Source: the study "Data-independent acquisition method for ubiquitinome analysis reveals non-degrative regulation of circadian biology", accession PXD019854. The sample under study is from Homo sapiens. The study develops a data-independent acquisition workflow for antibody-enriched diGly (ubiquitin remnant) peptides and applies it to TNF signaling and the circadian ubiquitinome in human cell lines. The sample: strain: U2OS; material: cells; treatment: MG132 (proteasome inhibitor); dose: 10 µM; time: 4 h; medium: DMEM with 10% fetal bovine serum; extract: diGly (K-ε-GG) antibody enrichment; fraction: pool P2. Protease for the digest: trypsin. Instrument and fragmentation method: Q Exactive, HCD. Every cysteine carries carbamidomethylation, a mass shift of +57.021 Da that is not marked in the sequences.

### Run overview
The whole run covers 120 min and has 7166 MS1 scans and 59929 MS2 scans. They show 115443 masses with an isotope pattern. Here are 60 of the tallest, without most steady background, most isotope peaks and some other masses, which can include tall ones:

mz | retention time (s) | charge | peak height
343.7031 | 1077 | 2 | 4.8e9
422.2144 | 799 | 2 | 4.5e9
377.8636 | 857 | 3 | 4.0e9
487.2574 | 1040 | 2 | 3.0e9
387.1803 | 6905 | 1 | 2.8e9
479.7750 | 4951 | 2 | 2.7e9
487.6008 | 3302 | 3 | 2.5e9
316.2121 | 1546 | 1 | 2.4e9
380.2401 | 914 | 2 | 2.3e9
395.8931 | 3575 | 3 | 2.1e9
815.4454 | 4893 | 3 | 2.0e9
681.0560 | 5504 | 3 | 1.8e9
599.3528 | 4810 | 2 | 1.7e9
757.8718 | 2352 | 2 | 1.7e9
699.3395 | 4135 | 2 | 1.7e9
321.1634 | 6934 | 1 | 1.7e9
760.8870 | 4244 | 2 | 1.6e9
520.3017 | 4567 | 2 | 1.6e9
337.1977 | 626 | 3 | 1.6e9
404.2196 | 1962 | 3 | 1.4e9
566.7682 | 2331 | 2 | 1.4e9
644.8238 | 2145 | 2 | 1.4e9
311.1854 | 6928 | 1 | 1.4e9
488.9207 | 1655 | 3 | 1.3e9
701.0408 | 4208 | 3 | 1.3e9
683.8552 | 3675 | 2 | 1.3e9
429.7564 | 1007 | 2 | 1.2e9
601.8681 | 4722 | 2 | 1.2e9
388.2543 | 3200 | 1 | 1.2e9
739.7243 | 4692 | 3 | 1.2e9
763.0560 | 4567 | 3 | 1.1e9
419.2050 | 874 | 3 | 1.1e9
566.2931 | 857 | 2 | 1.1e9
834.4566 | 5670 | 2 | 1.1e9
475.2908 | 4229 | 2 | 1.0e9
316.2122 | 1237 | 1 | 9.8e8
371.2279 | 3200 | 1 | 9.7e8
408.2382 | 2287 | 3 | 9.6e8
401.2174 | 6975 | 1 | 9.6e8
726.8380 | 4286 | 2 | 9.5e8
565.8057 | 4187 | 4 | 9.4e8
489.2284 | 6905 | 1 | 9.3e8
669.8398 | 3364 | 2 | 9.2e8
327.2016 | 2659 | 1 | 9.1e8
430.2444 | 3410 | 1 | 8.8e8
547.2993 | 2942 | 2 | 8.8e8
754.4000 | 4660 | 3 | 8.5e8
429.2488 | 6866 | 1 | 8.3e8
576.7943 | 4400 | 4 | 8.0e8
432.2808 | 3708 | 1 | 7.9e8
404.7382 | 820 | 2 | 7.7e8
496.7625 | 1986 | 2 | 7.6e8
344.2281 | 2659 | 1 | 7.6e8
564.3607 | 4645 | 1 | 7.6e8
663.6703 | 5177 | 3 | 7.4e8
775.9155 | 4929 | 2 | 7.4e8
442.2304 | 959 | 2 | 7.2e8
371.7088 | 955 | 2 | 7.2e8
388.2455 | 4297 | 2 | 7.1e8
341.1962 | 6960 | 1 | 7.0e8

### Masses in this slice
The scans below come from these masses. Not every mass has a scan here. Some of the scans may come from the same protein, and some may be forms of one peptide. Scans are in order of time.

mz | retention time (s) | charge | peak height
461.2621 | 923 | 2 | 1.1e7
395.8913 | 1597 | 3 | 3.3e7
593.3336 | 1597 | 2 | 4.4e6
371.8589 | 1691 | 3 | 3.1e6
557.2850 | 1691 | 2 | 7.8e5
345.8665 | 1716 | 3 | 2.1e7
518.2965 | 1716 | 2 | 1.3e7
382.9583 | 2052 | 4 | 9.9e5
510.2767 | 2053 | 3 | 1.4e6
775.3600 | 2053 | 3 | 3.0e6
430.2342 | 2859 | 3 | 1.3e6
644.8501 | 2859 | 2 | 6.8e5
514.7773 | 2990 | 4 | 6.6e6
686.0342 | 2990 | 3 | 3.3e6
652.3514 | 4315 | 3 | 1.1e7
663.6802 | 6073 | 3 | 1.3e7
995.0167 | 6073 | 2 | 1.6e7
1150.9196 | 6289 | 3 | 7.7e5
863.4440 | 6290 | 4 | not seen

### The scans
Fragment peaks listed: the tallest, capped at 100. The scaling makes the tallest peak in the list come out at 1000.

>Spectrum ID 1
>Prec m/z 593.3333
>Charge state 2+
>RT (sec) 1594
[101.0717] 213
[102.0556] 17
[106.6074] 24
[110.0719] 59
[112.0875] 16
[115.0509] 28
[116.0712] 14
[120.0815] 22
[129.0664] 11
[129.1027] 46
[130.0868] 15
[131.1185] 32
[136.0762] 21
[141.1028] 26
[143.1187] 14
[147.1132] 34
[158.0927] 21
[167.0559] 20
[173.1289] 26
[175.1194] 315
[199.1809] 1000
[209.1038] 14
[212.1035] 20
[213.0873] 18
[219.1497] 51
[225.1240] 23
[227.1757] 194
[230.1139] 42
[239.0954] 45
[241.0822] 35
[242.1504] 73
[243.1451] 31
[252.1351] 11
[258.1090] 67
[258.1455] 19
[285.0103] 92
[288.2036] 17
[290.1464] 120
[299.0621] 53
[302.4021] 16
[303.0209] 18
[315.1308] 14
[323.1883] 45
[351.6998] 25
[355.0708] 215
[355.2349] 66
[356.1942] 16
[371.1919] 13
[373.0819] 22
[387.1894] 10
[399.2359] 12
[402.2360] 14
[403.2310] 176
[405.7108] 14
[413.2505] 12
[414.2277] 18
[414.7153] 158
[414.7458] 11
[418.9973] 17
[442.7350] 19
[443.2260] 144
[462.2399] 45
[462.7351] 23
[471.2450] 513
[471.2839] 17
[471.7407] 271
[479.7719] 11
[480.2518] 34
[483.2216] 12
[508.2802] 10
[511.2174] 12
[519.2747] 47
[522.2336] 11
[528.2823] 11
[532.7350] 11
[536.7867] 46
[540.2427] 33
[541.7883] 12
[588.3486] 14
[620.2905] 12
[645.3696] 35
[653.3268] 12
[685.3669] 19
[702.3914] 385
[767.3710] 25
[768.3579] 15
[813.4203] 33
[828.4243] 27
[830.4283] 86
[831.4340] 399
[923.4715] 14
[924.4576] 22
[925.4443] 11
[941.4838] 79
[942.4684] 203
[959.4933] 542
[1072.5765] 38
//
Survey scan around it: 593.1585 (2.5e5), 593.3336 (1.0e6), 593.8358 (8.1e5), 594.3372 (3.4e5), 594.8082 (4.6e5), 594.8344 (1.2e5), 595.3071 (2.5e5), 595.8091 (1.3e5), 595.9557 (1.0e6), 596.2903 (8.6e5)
Peptide matches:
1. LIQEGK(+114.04)LDR: 0.99
Source protein: NADH dehydrogenase [ubiquinone] 1 beta subcomplex subunit 4 (NDUFB4, O95168)
Peak labels:
199.1809 a2
959.4933 y7
471.2450 y7-H2O^2+
831.4340 y6
702.3914 y5
175.1194 y1
471.7407 y7-NH3^2+
101.0717 immonium Q
942.4684 y7-NH3
227.1757 b2
403.2310 y3
290.1464 y2
941.4838 y7-H2O
242.1504 IQ internal
258.1090 QE internal
355.2349 b3
536.7867 y8^2+
323.1883 y4^2+
230.1139 QE-CO internal
1072.5765 y8
645.3696 y4
480.2518 y7^2+
813.4203 y6-H2O
351.6998 y5^2+
158.0927 y1-NH3
685.3669 y5-NH3
102.0556 immonium E
112.0875 immonium R-NH3
315.1308 QEG internal
371.1919 IQE internal
413.2505 GK(+114.04)L internal
528.2823 y8-NH3^2+

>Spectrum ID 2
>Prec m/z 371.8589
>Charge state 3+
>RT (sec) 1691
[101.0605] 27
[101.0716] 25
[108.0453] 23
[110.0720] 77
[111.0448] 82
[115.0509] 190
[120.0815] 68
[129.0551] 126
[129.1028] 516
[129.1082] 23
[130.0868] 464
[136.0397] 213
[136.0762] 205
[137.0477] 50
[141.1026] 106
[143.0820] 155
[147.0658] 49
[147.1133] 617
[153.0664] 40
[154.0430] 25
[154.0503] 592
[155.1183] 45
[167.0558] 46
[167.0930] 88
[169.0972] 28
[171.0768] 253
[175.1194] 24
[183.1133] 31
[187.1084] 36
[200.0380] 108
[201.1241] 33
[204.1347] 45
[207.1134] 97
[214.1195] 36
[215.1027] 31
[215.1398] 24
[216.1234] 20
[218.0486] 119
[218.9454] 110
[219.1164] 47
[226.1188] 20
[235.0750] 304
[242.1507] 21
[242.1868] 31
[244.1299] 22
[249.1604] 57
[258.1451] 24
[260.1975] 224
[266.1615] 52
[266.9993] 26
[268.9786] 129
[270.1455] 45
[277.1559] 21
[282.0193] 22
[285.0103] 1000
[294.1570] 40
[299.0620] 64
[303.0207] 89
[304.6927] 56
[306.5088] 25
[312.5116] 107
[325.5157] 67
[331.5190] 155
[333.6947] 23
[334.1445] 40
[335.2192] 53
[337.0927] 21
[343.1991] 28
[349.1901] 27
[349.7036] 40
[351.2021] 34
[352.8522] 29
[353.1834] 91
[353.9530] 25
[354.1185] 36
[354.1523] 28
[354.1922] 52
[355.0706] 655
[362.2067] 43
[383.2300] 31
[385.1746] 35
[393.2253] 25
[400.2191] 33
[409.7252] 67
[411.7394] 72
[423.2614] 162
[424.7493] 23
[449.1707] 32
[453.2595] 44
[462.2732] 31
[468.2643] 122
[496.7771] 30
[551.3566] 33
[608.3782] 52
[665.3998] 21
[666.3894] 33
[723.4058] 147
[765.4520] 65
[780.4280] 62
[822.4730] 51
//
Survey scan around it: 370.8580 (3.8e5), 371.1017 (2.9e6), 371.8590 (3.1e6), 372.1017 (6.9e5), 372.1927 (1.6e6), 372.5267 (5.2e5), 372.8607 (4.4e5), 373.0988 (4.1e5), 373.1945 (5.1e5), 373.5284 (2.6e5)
Peptide matches:
1. SM(+15.99)VDK(+114.04)YLK: 0.99
Source protein: Proteasome adapter and scaffold protein ECM29 (ECPAS, Q5VYK3)
Peak labels:
147.1133 y1
129.1028 y1-H2O
130.0868 y1-NH3
235.0750 b2
171.0768 b2-CH4SO
260.1975 y2
136.0762 immonium Y
423.2614 y3
780.4280 y5
270.1455 b3-CH4SO
334.1445 b3
385.1746 b4-CH4SO
449.1707 b4
242.1868 y2-H2O
665.3998 y4

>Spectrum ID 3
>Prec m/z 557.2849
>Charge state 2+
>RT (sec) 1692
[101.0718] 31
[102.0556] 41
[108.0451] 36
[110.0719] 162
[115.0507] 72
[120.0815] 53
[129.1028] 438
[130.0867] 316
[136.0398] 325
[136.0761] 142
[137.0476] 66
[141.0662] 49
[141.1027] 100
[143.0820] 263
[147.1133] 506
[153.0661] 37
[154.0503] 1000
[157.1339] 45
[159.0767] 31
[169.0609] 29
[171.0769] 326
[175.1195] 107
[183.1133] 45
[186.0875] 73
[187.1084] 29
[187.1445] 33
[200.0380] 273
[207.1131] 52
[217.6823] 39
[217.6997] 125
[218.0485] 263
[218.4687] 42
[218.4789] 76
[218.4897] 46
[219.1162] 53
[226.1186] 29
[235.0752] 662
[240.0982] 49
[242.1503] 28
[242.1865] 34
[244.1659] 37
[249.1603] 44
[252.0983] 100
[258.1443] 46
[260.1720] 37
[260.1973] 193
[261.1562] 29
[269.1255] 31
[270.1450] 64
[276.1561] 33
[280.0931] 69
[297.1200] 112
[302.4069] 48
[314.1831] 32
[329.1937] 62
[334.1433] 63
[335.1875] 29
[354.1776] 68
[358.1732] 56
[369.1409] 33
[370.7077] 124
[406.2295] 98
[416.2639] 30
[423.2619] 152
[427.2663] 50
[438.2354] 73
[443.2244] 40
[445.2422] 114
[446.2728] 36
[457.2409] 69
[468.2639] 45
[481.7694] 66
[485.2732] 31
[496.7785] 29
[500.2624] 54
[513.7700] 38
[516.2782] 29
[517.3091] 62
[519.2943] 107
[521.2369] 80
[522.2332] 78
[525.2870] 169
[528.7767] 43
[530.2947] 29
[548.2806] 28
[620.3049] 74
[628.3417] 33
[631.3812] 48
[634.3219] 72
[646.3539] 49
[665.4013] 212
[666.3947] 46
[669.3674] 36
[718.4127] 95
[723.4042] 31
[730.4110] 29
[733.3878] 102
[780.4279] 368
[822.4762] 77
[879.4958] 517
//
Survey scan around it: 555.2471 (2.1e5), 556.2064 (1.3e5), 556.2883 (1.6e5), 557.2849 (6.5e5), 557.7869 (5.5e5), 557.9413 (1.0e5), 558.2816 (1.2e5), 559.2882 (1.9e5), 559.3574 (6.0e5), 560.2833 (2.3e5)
Same neutral mass as scan 2, at another charge and at about the same time. The peaks in common include scan 2's b2, b3, y1, y2, y3, y4 and y5.
Peptide matches:
1. SM(+15.99)VDK(+114.04)YLK: 0.99
Source protein: Proteasome adapter and scaffold protein ECM29 (ECPAS, Q5VYK3)
Peak labels:
235.0752 b2
879.4958 y6
147.1133 y1
129.1028 y1-H2O
780.4279 y5
171.0769 b2-CH4SO
130.0867 y1-NH3
665.4013 y4
260.1973 y2
525.2870 precursor-CH4SO^2+
423.2619 y3
136.0761 immonium Y
519.2943 K(+114.04)YL internal
521.2369 DK(+114.04)Y internal
620.3049 VDK(+114.04)Y internal
634.3219 DK(+114.04)YL internal
457.2409 VDK(+114.04) internal
481.7694 y7-CH4SO^2+
270.1450 b3-CH4SO
334.1433 b3
513.7700 y7^2+
242.1865 y2-H2O
548.2806 precursor-H2O^2+

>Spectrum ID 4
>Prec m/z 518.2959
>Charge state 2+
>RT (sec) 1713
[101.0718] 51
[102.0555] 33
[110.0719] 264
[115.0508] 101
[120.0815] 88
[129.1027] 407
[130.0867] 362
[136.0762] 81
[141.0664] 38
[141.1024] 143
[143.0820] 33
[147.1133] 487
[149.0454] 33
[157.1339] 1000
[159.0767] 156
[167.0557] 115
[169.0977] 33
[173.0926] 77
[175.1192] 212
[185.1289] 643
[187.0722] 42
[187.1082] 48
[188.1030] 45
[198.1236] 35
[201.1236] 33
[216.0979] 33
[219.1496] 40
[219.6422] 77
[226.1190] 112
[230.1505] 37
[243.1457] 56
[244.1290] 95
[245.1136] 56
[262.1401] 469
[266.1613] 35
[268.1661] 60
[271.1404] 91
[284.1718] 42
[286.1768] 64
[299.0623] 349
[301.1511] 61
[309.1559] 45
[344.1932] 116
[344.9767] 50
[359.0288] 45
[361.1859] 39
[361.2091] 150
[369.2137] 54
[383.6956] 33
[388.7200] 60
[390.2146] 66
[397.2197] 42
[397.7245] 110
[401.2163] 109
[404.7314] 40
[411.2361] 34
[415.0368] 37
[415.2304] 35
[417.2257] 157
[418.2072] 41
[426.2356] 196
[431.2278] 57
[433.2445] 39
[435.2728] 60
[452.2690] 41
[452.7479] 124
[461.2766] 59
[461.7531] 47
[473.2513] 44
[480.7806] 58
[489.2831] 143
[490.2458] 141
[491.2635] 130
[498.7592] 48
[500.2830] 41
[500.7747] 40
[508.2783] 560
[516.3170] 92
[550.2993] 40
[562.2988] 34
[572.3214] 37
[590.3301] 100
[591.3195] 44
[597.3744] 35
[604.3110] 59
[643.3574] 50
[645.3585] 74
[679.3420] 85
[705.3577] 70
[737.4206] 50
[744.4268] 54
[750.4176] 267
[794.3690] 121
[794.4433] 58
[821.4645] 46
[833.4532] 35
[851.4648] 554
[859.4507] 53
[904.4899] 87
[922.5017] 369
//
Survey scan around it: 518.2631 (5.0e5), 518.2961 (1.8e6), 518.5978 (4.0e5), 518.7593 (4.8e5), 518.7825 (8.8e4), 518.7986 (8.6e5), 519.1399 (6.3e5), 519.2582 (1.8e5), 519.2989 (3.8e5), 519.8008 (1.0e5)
Peptide matches:
1. LATK(+114.04)FVDK: 0.99
Source protein: Proteasome adapter and scaffold protein ECM29 (ECPAS, Q5VYK3)
Peak labels:
157.1339 a2
185.1289 b2
508.2783 y4
851.4648 y6
147.1133 y1
262.1401 y2
129.1027 y1-H2O
922.5017 y7
130.0867 y1-NH3
750.4176 y5
426.2356 y6^2+
417.2257 y6-H2O^2+
361.2091 y3
489.2831 K(+114.04)FV internal
491.2635 TK(+114.04)F internal
452.7479 y7-H2O^2+
344.1932 TK(+114.04) internal
590.3301 TK(+114.04)FV internal
244.1290 y2-H2O
120.0815 immonium F
904.4899 y7-H2O
173.0926 AT internal
390.2146 K(+114.04)F internal
286.1768 b3
268.1661 b3-H2O
604.3110 K(+114.04)FVD internal
245.1136 y2-NH3
461.7531 y7^2+
473.2513 TK(+114.04)F-H2O internal
397.2197 ATK(+114.04)-H2O internal
833.4532 y6-H2O
415.2304 ATK(+114.04) internal
562.2988 ATK(+114.04)F internal

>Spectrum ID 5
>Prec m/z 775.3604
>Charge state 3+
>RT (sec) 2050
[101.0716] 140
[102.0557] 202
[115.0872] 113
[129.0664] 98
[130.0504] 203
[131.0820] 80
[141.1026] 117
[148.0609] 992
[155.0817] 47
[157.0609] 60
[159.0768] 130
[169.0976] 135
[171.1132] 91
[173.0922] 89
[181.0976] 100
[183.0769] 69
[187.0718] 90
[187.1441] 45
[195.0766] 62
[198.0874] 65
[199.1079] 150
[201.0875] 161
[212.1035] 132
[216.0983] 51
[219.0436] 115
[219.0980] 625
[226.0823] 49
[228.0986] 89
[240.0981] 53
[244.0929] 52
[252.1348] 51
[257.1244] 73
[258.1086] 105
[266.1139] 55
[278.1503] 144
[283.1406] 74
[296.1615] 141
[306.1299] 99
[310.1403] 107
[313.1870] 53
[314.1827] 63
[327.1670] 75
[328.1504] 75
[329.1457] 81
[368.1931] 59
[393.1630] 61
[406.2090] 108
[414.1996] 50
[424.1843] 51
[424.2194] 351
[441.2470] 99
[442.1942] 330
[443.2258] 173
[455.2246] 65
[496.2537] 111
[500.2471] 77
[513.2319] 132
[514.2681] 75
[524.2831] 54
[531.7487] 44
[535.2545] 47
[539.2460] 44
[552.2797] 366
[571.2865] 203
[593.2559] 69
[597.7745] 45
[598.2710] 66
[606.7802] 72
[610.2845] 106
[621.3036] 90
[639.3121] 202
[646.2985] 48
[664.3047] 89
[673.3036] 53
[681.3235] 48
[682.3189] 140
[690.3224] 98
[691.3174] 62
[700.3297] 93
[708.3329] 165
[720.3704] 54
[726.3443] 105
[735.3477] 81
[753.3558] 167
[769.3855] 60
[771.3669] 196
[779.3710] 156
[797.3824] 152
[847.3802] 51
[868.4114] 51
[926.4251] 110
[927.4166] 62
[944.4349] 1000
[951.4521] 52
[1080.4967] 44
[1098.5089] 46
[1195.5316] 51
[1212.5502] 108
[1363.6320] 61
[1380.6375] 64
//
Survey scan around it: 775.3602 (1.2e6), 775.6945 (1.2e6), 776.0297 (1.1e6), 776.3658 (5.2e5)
Peptide matches:
1. EAK(+114.04)AGEAPTENPAPPTQQSSAE: 0.99
Source protein: Y-box-binding protein 3 (YBX3, P16989)
Peak labels:
944.4349 y9
148.0609 y1
219.0980 y2
552.2797 PPTQQ internal
424.2194 PPTQ internal
442.1942 PTEN internal
130.0504 y1-H2O
571.2865 b5
102.0557 a1
639.3121 PPTQQS internal
771.3669 b7
443.2258 b3
753.3558 b7-H2O
201.0875 b2
779.3710 b15-NH3^2+
199.1079 PT internal
278.1503 PPT-H2O internal
296.1615 PPT internal
101.0716 immonium Q
682.3189 b6-H2O
169.0976 AP internal
212.1035 NP internal
159.0768 SA internal
141.1026 AP-CO internal
496.2537 b4-H2O
926.4251 y9-H2O
1212.5502 b11
310.1403 PTE-H2O internal
610.2845 PTENPA internal
258.1086 AGE internal
181.0976 PT-H2O internal
306.1299 y3
129.0664 AG internal
700.3297 b6
171.1132 PT-CO internal
187.0718 GE internal
173.0922 a2
329.1457 AGEA internal
131.0820 SA-CO internal
500.2471 K(+114.04)AGE internal
328.1504 PTE internal
514.2681 b4
327.1670 PTQ internal
283.1406 NPA internal
257.1244 QQ internal
606.7802 b11^2+
183.0769 b2-H2O
598.2710 b11-NH3^2+
198.0874 QS-H2O internal
455.2246 PTQQ internal
1380.6375 b13
314.1827 AK(+114.04) internal
927.4166 y9-NH3
393.1630 y4
240.0981 AGE-H2O internal
951.4521 b9-H2O
244.0929 EN internal
868.4114 b8
216.0983 QS internal
847.3802 y8
1195.5316 b11-NH3
226.0823 EN-H2O internal
646.2985 b12-H2O^2+
1098.5089 b10
597.7745 b11-H2O^2+
539.2460 PTENP internal
1080.4967 b10-H2O

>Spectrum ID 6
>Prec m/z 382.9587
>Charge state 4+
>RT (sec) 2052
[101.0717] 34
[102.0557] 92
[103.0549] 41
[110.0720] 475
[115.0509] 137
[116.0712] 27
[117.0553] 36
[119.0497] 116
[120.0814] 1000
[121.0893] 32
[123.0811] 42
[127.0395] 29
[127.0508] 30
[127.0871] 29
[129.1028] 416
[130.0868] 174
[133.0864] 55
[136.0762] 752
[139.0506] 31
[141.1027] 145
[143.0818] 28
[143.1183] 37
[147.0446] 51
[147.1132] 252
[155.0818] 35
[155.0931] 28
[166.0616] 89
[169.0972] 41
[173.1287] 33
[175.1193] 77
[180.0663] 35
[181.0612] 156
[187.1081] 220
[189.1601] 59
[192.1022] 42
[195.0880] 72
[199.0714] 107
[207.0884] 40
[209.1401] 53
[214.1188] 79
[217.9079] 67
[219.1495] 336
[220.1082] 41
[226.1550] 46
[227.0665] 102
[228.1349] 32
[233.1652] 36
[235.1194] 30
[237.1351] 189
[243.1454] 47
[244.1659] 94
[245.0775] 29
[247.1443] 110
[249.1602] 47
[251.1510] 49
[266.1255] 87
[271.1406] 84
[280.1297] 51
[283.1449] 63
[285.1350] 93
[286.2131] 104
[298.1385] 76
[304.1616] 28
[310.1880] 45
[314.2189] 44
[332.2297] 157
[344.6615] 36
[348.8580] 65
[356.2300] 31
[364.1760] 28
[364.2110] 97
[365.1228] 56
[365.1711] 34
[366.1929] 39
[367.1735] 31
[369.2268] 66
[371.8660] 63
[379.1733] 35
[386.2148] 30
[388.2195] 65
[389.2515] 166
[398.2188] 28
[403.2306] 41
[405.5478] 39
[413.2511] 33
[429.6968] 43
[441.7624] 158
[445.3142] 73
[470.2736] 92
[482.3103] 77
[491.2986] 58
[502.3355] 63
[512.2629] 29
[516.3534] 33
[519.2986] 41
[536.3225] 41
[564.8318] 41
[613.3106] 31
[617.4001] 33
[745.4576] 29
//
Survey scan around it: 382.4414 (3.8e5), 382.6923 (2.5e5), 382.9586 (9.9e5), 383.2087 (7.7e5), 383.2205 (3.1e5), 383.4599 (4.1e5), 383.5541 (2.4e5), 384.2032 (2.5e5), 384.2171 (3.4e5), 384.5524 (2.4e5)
Peptide matches:
1. EDVFVHQTAIK(+114.04)K: 0.99
Source protein: Y-box-binding protein 3 (YBX3, P16989) (or a close relative)
Peak labels:
120.0814 immonium F
110.0720 immonium H
129.1028 y1-H2O
147.1132 y1
130.0868 y1-NH3
389.2515 y2
227.0665 b2-H2O
102.0557 a1
470.2736 y7^2+
502.3355 y3
101.0717 immonium Q
367.1735 HQT internal
245.0775 b2
512.2629 FVHQ internal
364.1760 b6^2+

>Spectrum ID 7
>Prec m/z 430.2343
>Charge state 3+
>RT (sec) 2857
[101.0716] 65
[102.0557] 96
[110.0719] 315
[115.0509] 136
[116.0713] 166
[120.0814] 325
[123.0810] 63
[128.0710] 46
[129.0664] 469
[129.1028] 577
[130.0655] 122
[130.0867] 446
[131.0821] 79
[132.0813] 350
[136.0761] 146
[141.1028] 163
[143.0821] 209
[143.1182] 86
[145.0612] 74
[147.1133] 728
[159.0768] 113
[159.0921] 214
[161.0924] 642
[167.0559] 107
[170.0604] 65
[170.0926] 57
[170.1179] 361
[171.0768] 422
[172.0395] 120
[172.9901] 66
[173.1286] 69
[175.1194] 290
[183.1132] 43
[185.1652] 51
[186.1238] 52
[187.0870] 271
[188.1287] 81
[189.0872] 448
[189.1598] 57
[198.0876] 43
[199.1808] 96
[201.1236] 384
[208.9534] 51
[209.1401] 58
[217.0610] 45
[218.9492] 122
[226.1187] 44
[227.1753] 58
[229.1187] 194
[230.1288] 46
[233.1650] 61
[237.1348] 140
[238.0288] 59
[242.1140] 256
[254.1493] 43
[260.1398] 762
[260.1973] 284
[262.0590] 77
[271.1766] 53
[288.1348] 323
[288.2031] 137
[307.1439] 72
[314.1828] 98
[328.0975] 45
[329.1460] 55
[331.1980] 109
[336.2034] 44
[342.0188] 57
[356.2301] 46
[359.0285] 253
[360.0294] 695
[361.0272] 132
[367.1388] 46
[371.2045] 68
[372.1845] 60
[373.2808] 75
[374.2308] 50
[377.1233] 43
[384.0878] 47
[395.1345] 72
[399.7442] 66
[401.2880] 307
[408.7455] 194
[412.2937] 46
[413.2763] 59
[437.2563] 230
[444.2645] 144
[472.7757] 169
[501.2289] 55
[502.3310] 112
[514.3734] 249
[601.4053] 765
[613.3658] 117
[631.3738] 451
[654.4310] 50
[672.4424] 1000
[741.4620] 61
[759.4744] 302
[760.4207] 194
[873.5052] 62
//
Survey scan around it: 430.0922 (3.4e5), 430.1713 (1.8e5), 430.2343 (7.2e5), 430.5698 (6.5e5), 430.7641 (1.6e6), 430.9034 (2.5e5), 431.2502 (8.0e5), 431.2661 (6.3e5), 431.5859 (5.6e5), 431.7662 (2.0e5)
Peptide matches:
1. TWAGK(+114.04)EELLK: 0.99
Source protein: Proteasome adapter and scaffold protein ECM29 (ECPAS, Q5VYK3)
Peak labels:
260.1398 a2
147.1133 y1
129.1028 y1-H2O
130.0867 y1-NH3
288.1348 b2
260.1973 y2
437.2563 y6^2+
159.0921 immonium W
102.0557 immonium E
373.2808 y3
371.2045 AGK(+114.04) internal
873.5052 y6
501.2289 K(+114.04)EE internal
Further peaks fit a co-eluting peptide: TSASIILR, 2+, precursor 430.76. Ions: y1 175.1194, b2 189.0872, y2 288.2031, y3 401.2880, y4 514.3734, y5 601.4053, y6 672.4424, y7 759.4744

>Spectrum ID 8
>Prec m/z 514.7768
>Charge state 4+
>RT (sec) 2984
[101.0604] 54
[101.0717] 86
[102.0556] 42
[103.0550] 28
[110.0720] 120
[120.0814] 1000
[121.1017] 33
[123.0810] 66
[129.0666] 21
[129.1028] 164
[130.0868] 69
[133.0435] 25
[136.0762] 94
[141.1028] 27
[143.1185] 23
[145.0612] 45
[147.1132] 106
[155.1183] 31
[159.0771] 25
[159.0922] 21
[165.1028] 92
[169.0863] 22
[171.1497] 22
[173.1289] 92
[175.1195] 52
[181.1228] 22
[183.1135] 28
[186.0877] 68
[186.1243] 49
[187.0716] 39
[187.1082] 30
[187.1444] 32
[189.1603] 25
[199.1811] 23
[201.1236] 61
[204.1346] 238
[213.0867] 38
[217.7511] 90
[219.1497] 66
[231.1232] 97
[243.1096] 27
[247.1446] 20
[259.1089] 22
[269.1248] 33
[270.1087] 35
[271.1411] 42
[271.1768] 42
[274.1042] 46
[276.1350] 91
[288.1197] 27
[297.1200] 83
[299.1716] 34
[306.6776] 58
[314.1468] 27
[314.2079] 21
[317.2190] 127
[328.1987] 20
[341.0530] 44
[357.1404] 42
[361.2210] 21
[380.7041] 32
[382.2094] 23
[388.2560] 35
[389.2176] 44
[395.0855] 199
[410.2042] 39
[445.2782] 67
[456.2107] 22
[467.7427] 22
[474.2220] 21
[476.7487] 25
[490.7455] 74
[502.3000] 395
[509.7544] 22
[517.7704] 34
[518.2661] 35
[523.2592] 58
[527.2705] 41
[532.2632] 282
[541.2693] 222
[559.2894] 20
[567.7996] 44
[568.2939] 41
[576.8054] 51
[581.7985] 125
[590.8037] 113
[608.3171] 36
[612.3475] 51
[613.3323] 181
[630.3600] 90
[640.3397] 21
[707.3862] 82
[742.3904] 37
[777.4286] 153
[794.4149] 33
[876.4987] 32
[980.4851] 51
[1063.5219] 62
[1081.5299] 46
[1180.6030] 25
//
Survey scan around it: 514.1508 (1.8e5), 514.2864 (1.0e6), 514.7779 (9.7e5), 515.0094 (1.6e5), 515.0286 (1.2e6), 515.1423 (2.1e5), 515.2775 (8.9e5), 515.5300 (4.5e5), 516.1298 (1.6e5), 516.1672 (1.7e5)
Peptide matches:
1. VK(+114.04)HEVSGETVVFQGGALGK: 0.99
Source protein: Proteasome adapter and scaffold protein ECM29 (ECPAS, Q5VYK3)
Peak labels:
120.0814 immonium F
502.3000 y6
532.2632 b9-H2O^2+
204.1346 y2
541.2693 b9^2+
613.3323 y7-NH3
129.1028 y1-H2O
777.4286 y8
317.2190 y3
581.7985 b10-H2O^2+
110.0720 immonium H
590.8037 b10^2+
147.1132 y1
173.1289 TV-CO internal
276.1350 FQ internal
630.3600 y7
101.0717 immonium Q
707.3862 b5
490.7455 b8^2+
130.0868 y1-NH3
186.0877 QG internal
445.2782 y5
219.1497 VF-CO internal
1063.5219 b9-H2O
201.1236 TV internal
980.4851 b8
186.1243 y2-H2O
1081.5299 b9
274.1042 SGE internal
145.0612 SG internal
389.2176 y8^2+
102.0556 immonium E
187.0716 GE internal
608.3171 b4
270.1087 GET-H2O internal
388.2560 y4
299.1716 GGAL internal
794.4149 b6
380.7041 y8-NH3^2+
876.4987 y9
187.1082 y2-NH3
183.1135 TV-H2O internal
288.1197 GET internal
314.1468 QGGA internal
243.1096 QGG internal
159.0771 GE-CO internal
1180.6030 b10
640.3397 b11^2+
129.0666 GA internal
247.1446 VF internal

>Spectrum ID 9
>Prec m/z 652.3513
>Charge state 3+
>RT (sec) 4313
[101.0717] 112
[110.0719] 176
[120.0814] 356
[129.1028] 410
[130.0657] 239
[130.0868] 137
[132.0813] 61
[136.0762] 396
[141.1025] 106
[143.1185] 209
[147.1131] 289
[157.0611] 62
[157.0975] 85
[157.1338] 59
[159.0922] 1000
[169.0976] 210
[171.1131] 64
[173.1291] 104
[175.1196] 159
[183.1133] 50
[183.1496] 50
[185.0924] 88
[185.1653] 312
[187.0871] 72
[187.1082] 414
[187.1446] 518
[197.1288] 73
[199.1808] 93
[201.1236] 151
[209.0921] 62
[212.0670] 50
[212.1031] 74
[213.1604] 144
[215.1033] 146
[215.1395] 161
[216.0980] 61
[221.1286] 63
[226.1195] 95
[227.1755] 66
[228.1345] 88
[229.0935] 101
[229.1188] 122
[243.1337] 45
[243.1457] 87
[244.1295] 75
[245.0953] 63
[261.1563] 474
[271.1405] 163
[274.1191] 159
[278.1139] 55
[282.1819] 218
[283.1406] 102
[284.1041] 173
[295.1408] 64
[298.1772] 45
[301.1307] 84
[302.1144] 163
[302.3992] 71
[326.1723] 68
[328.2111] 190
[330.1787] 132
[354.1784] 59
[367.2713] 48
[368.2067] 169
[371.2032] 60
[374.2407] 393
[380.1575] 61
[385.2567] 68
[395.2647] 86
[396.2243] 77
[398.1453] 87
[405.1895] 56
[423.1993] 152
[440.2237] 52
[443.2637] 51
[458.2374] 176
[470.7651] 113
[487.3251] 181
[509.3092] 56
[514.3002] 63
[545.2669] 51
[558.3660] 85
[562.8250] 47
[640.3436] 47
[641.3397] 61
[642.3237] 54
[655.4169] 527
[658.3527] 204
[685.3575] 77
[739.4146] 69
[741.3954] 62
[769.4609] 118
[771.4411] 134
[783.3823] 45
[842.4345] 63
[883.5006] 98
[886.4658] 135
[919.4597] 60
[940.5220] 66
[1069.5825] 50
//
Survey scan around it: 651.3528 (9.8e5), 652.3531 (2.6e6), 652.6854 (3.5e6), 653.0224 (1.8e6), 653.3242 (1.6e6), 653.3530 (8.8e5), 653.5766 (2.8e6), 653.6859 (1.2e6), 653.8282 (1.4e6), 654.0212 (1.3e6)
Peptide matches:
1. SK(+114.04)QSLIDWNNPAIINK: 0.99
Source protein: Proteasome adapter and scaffold protein ECM29 (ECPAS, Q5VYK3)
Peak labels:
159.0922 immonium W
655.4169 y6
261.1563 y2
129.1028 y1-H2O
374.2407 y3
147.1131 y1
282.1819 PAI internal
658.3527 b5
328.2111 y6^2+
487.3251 y4
458.2374 b3
130.0868 y1-NH3
886.4658 b7
771.4411 b6
330.1787 b2
769.4609 y7
101.0717 immonium Q
283.1406 NPA internal
883.5006 y8
243.1457 y2-H2O
395.2647 PAII internal
558.3660 y5
396.2243 NPAI internal
244.1295 y2-NH3
509.3092 PAIIN internal
440.2237 b3-H2O
545.2669 b4
1069.5825 y9
640.3436 b5-H2O

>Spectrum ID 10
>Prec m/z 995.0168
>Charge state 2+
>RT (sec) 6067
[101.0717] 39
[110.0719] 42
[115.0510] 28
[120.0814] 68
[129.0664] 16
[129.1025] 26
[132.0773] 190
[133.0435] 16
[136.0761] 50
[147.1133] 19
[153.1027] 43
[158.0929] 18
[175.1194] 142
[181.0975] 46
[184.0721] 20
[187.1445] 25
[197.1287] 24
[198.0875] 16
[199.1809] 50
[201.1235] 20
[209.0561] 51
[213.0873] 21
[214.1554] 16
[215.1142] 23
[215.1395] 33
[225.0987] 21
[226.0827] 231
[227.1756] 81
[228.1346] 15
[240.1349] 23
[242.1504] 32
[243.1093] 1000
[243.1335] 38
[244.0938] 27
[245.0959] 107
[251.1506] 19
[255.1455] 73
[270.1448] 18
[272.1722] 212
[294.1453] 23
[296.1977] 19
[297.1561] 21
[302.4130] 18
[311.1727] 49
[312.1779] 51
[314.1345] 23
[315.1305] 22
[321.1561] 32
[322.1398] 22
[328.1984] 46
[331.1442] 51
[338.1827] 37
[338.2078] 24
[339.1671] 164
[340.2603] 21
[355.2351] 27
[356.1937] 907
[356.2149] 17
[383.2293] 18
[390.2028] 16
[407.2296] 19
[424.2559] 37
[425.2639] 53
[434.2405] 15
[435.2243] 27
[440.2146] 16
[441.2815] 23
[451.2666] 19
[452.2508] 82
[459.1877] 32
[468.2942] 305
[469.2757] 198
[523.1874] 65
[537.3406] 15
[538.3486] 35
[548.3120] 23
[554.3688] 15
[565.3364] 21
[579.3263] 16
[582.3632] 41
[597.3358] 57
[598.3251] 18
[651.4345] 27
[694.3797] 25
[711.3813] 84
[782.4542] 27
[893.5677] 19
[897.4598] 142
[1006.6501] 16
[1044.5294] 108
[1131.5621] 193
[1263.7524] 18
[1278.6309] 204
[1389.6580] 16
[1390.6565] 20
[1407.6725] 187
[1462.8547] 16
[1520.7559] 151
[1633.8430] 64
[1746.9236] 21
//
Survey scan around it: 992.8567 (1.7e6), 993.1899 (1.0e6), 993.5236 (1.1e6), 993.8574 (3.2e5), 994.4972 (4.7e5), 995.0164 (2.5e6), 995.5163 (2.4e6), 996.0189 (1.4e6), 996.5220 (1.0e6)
Peptide matches:
1. NQLLLEFSFWNEPVPR: 0.99
Source protein: Protein NipSnap homolog 2 (NIPSNAP2, O75323)
Peak labels:
243.1093 b2
356.1937 b3
468.2942 y4
226.0827 b2-NH3
272.1722 y2
469.2757 b4
1131.5621 y9
1407.6725 y11
339.1671 b3-NH3
1520.7559 y12
897.4598 y7
175.1194 y1
1044.5294 y8
711.3813 y6
452.2508 b4-NH3
227.1756 LL internal
255.1455 y2-NH3
120.0814 immonium F
1633.8430 y13
597.3358 y5
199.1809 LL-CO internal
328.1984 a3
582.3632 b5
101.0717 immonium Q
243.1335 LE internal
338.1827 b3-H2O
215.1395 LE-CO internal
242.1504 QL internal
355.2351 QLL internal
244.0938 NE internal
694.3797 b6-NH3
197.1287 PV internal
441.2815 a4
215.1142 a2
565.3364 b5-NH3
225.0987 b2-H2O
340.2603 LLL internal
1746.9236 y14
1390.6565 y11-NH3
451.2666 b4-H2O
158.0929 y1-NH3
579.3263 y5-H2O
440.2146 NEPV internal
1389.6580 y11-H2O
390.2028 LEF internal
214.1554 QL-CO internal
554.3688 a5

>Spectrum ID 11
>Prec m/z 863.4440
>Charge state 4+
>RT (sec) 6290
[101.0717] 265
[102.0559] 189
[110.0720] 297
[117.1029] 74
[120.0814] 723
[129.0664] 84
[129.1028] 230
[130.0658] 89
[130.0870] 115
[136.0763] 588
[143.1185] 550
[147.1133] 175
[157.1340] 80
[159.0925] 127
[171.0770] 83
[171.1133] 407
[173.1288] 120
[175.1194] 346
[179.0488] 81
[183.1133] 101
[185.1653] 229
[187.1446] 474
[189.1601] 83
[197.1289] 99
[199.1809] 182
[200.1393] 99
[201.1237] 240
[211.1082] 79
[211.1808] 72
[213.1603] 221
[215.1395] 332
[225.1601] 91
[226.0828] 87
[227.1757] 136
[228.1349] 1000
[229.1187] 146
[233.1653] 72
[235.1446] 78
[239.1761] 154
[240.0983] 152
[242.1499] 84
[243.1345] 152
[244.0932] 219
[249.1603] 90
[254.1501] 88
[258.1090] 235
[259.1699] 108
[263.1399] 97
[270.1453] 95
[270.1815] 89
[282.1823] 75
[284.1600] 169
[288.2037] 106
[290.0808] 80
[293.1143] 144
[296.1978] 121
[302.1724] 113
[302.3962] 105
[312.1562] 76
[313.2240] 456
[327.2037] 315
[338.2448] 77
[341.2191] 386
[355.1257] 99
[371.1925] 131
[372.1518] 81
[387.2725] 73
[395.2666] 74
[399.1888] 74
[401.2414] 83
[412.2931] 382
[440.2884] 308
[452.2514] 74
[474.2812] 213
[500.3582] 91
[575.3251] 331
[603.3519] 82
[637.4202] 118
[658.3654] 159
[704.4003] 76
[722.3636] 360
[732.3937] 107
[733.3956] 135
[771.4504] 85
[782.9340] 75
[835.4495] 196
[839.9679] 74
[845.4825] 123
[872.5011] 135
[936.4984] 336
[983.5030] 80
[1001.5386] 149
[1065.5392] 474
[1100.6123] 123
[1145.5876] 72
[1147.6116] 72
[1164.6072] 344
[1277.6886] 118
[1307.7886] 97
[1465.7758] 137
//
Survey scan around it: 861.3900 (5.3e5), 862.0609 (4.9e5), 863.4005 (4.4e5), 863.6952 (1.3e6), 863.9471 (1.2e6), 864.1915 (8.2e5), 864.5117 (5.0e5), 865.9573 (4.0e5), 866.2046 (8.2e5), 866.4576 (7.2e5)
Peptide matches:
1. GLGLVYELGNEQDQQELVSTLVETLM(+15.99)TGK(+114.04)R: 0.99
Source protein: Proteasome adapter and scaffold protein ECM29 (ECPAS, Q5VYK3)
Peak labels:
228.1349 b3
136.0763 immonium Y
143.1185 a2
1065.5392 y8
313.2240 a4
171.1133 b2
341.2191 b4
412.2931 a5
722.3636 y5
175.1194 y1
1164.6072 y9
936.4984 y7
575.3251 y4
440.2884 b5
101.0717 immonium Q
474.2812 y3
835.4495 y6
102.0559 immonium E
284.1600 STL-H2O internal
658.3654 y5-CH4SO
1001.5386 y8-CH4SO
1465.7758 y12
872.5011 y7-CH4SO
733.3956 y12^2+
371.1925 QEL internal
845.4825 b8
1100.6123 y9-CH4SO
1277.6886 y10
302.1724 STL internal
732.3937 b7
200.1393 a3
270.1815 GLV internal
771.4504 y6-CH4SO
401.2414 LVST internal
603.3519 b6
372.1518 NEQ internal
704.4003 a7
1145.5876 b11

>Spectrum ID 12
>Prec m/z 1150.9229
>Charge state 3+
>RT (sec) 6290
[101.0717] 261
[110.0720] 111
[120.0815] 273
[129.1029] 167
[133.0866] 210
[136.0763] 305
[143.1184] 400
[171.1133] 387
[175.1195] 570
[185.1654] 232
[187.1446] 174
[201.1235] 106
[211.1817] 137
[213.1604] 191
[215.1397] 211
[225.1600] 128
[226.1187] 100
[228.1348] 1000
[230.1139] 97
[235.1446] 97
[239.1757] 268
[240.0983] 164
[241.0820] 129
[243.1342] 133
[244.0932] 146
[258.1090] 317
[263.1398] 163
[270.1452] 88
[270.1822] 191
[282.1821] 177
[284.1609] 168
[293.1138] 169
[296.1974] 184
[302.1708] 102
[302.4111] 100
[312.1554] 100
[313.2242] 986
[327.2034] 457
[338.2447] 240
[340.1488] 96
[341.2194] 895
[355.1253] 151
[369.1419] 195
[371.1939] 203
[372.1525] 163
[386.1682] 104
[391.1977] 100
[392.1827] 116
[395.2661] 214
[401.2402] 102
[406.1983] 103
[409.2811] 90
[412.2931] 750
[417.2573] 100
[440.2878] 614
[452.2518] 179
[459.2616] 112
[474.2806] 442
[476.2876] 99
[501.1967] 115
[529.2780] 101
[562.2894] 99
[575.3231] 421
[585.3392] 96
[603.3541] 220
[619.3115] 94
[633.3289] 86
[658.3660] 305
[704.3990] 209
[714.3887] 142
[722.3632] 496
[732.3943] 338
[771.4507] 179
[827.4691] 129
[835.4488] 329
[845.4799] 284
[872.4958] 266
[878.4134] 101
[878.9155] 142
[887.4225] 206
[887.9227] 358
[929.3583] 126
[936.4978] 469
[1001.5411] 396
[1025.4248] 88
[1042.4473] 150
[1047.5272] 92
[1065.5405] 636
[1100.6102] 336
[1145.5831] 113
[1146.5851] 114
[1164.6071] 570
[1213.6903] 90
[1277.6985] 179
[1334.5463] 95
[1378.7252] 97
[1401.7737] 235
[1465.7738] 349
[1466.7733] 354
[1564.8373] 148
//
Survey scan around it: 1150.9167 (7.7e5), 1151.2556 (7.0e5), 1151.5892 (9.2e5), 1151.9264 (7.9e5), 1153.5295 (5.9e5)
The same neutral mass as scan 11, in a different charge state and at about the same time. The peaks in common include that scan's y4, y5, y6, y7, y8, y9, y10 and y12.
Peptide matches:
1. GLGLVYELGNEQDQQELVSTLVETLM(+15.99)TGK(+114.04)R: 0.99
Source protein: Proteasome adapter and scaffold protein ECM29 (ECPAS, Q5VYK3)
Peak labels:
228.1348 b3
313.2242 a4
341.2194 b4
412.2931 a5
1065.5405 y8
440.2878 b5
175.1195 y1
1164.6071 y9
722.3632 y5
936.4978 y7
474.2806 y3
575.3231 y4
143.1184 a2
1001.5411 y8-CH4SO
171.1133 b2
1466.7733 y12 M+1
1465.7738 y12
732.3943 b7
1100.6102 y9-CH4SO
835.4488 y6
258.1090 EQ internal
658.3660 y5-CH4SO
136.0763 immonium Y
845.4799 b8
872.4958 y7-CH4SO
101.0717 immonium Q
1401.7737 y12-CH4SO
185.1654 LV-CO internal
603.3541 b6
215.1397 TL internal
704.3990 a7
371.1939 QEL internal
270.1822 GLV internal
213.1604 LV internal
1277.6985 y10
771.4507 y6-CH4SO
187.1446 TL-CO internal
293.1138 YE internal
284.1609 STL-H2O internal
240.0983 EQ-H2O internal
263.1398 VY internal
372.1525 NEQ internal
1564.8373 y13
244.0932 NE internal
714.3887 b7-H2O
243.1342 EL internal
827.4691 b8-H2O
392.1827 VYE internal
501.1967 EQDQ internal
1146.5851 b11 M+1
1145.5831 b11
386.1682 QQE internal
406.1983 YEL internal
302.1708 STL internal
401.2402 LVST internal
417.2573 y2
235.1446 VY-CO internal
230.1139 EQ-CO internal
585.3392 b6-H2O
1047.5272 y8-H2O
1213.6903 y10-CH4SO

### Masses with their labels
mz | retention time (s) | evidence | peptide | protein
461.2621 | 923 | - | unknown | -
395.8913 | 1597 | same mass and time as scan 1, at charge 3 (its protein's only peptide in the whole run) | LIQEGK(+114.04)LDR | NDUFB4 (rests on one peptide)
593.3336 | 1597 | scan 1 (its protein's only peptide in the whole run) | LIQEGK(+114.04)LDR | NDUFB4 (rests on one peptide)
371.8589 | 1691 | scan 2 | SM(+15.99)VDK(+114.04)YLK | ECPAS
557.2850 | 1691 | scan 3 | SM(+15.99)VDK(+114.04)YLK | ECPAS
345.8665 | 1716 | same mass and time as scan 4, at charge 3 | LATK(+114.04)FVDK | ECPAS
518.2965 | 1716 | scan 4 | LATK(+114.04)FVDK | ECPAS
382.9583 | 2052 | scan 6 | EDVFVHQTAIK(+114.04)K | YBX3 (or a close relative)
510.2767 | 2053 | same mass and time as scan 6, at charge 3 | EDVFVHQTAIK(+114.04)K | YBX3 (or a close relative)
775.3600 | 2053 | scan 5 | EAK(+114.04)AGEAPTENPAPPTQQSSAE | YBX3
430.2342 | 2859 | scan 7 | TWAGK(+114.04)EELLK | ECPAS
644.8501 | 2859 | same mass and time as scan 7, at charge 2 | TWAGK(+114.04)EELLK | ECPAS
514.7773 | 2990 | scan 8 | VK(+114.04)HEVSGETVVFQGGALGK | ECPAS
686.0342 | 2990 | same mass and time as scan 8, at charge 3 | VK(+114.04)HEVSGETVVFQGGALGK | ECPAS
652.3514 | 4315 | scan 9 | SK(+114.04)QSLIDWNNPAIINK | ECPAS
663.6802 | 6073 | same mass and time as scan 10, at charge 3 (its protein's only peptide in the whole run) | NQLLLEFSFWNEPVPR | NIPSNAP2 (rests on one peptide)
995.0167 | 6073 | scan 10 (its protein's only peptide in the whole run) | NQLLLEFSFWNEPVPR | NIPSNAP2 (rests on one peptide)
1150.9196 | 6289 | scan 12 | GLGLVYELGNEQDQQELVSTLVETLM(+15.99)TGK(+114.04)R | ECPAS
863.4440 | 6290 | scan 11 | GLGLVYELGNEQDQQELVSTLVETLM(+15.99)TGK(+114.04)R | ECPAS

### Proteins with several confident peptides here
- Scans 2, 3, 4, 7, 8, 9, 11 and 12: 6 peptides of Proteasome adapter and scaffold protein ECM29 (ECPAS, Q5VYK3). These scans cover residues 286-301, 687-694, 1008-1056, 1154-1161 and 1581-1590 of its 1845 residues.
- Scans 5 and 6: 2 peptides of Y-box-binding protein 3 (YBX3, P16989). These scans cover residues 114-125 and 351-372 of its 372 residues. 1 of the peptides could also come from a close relative.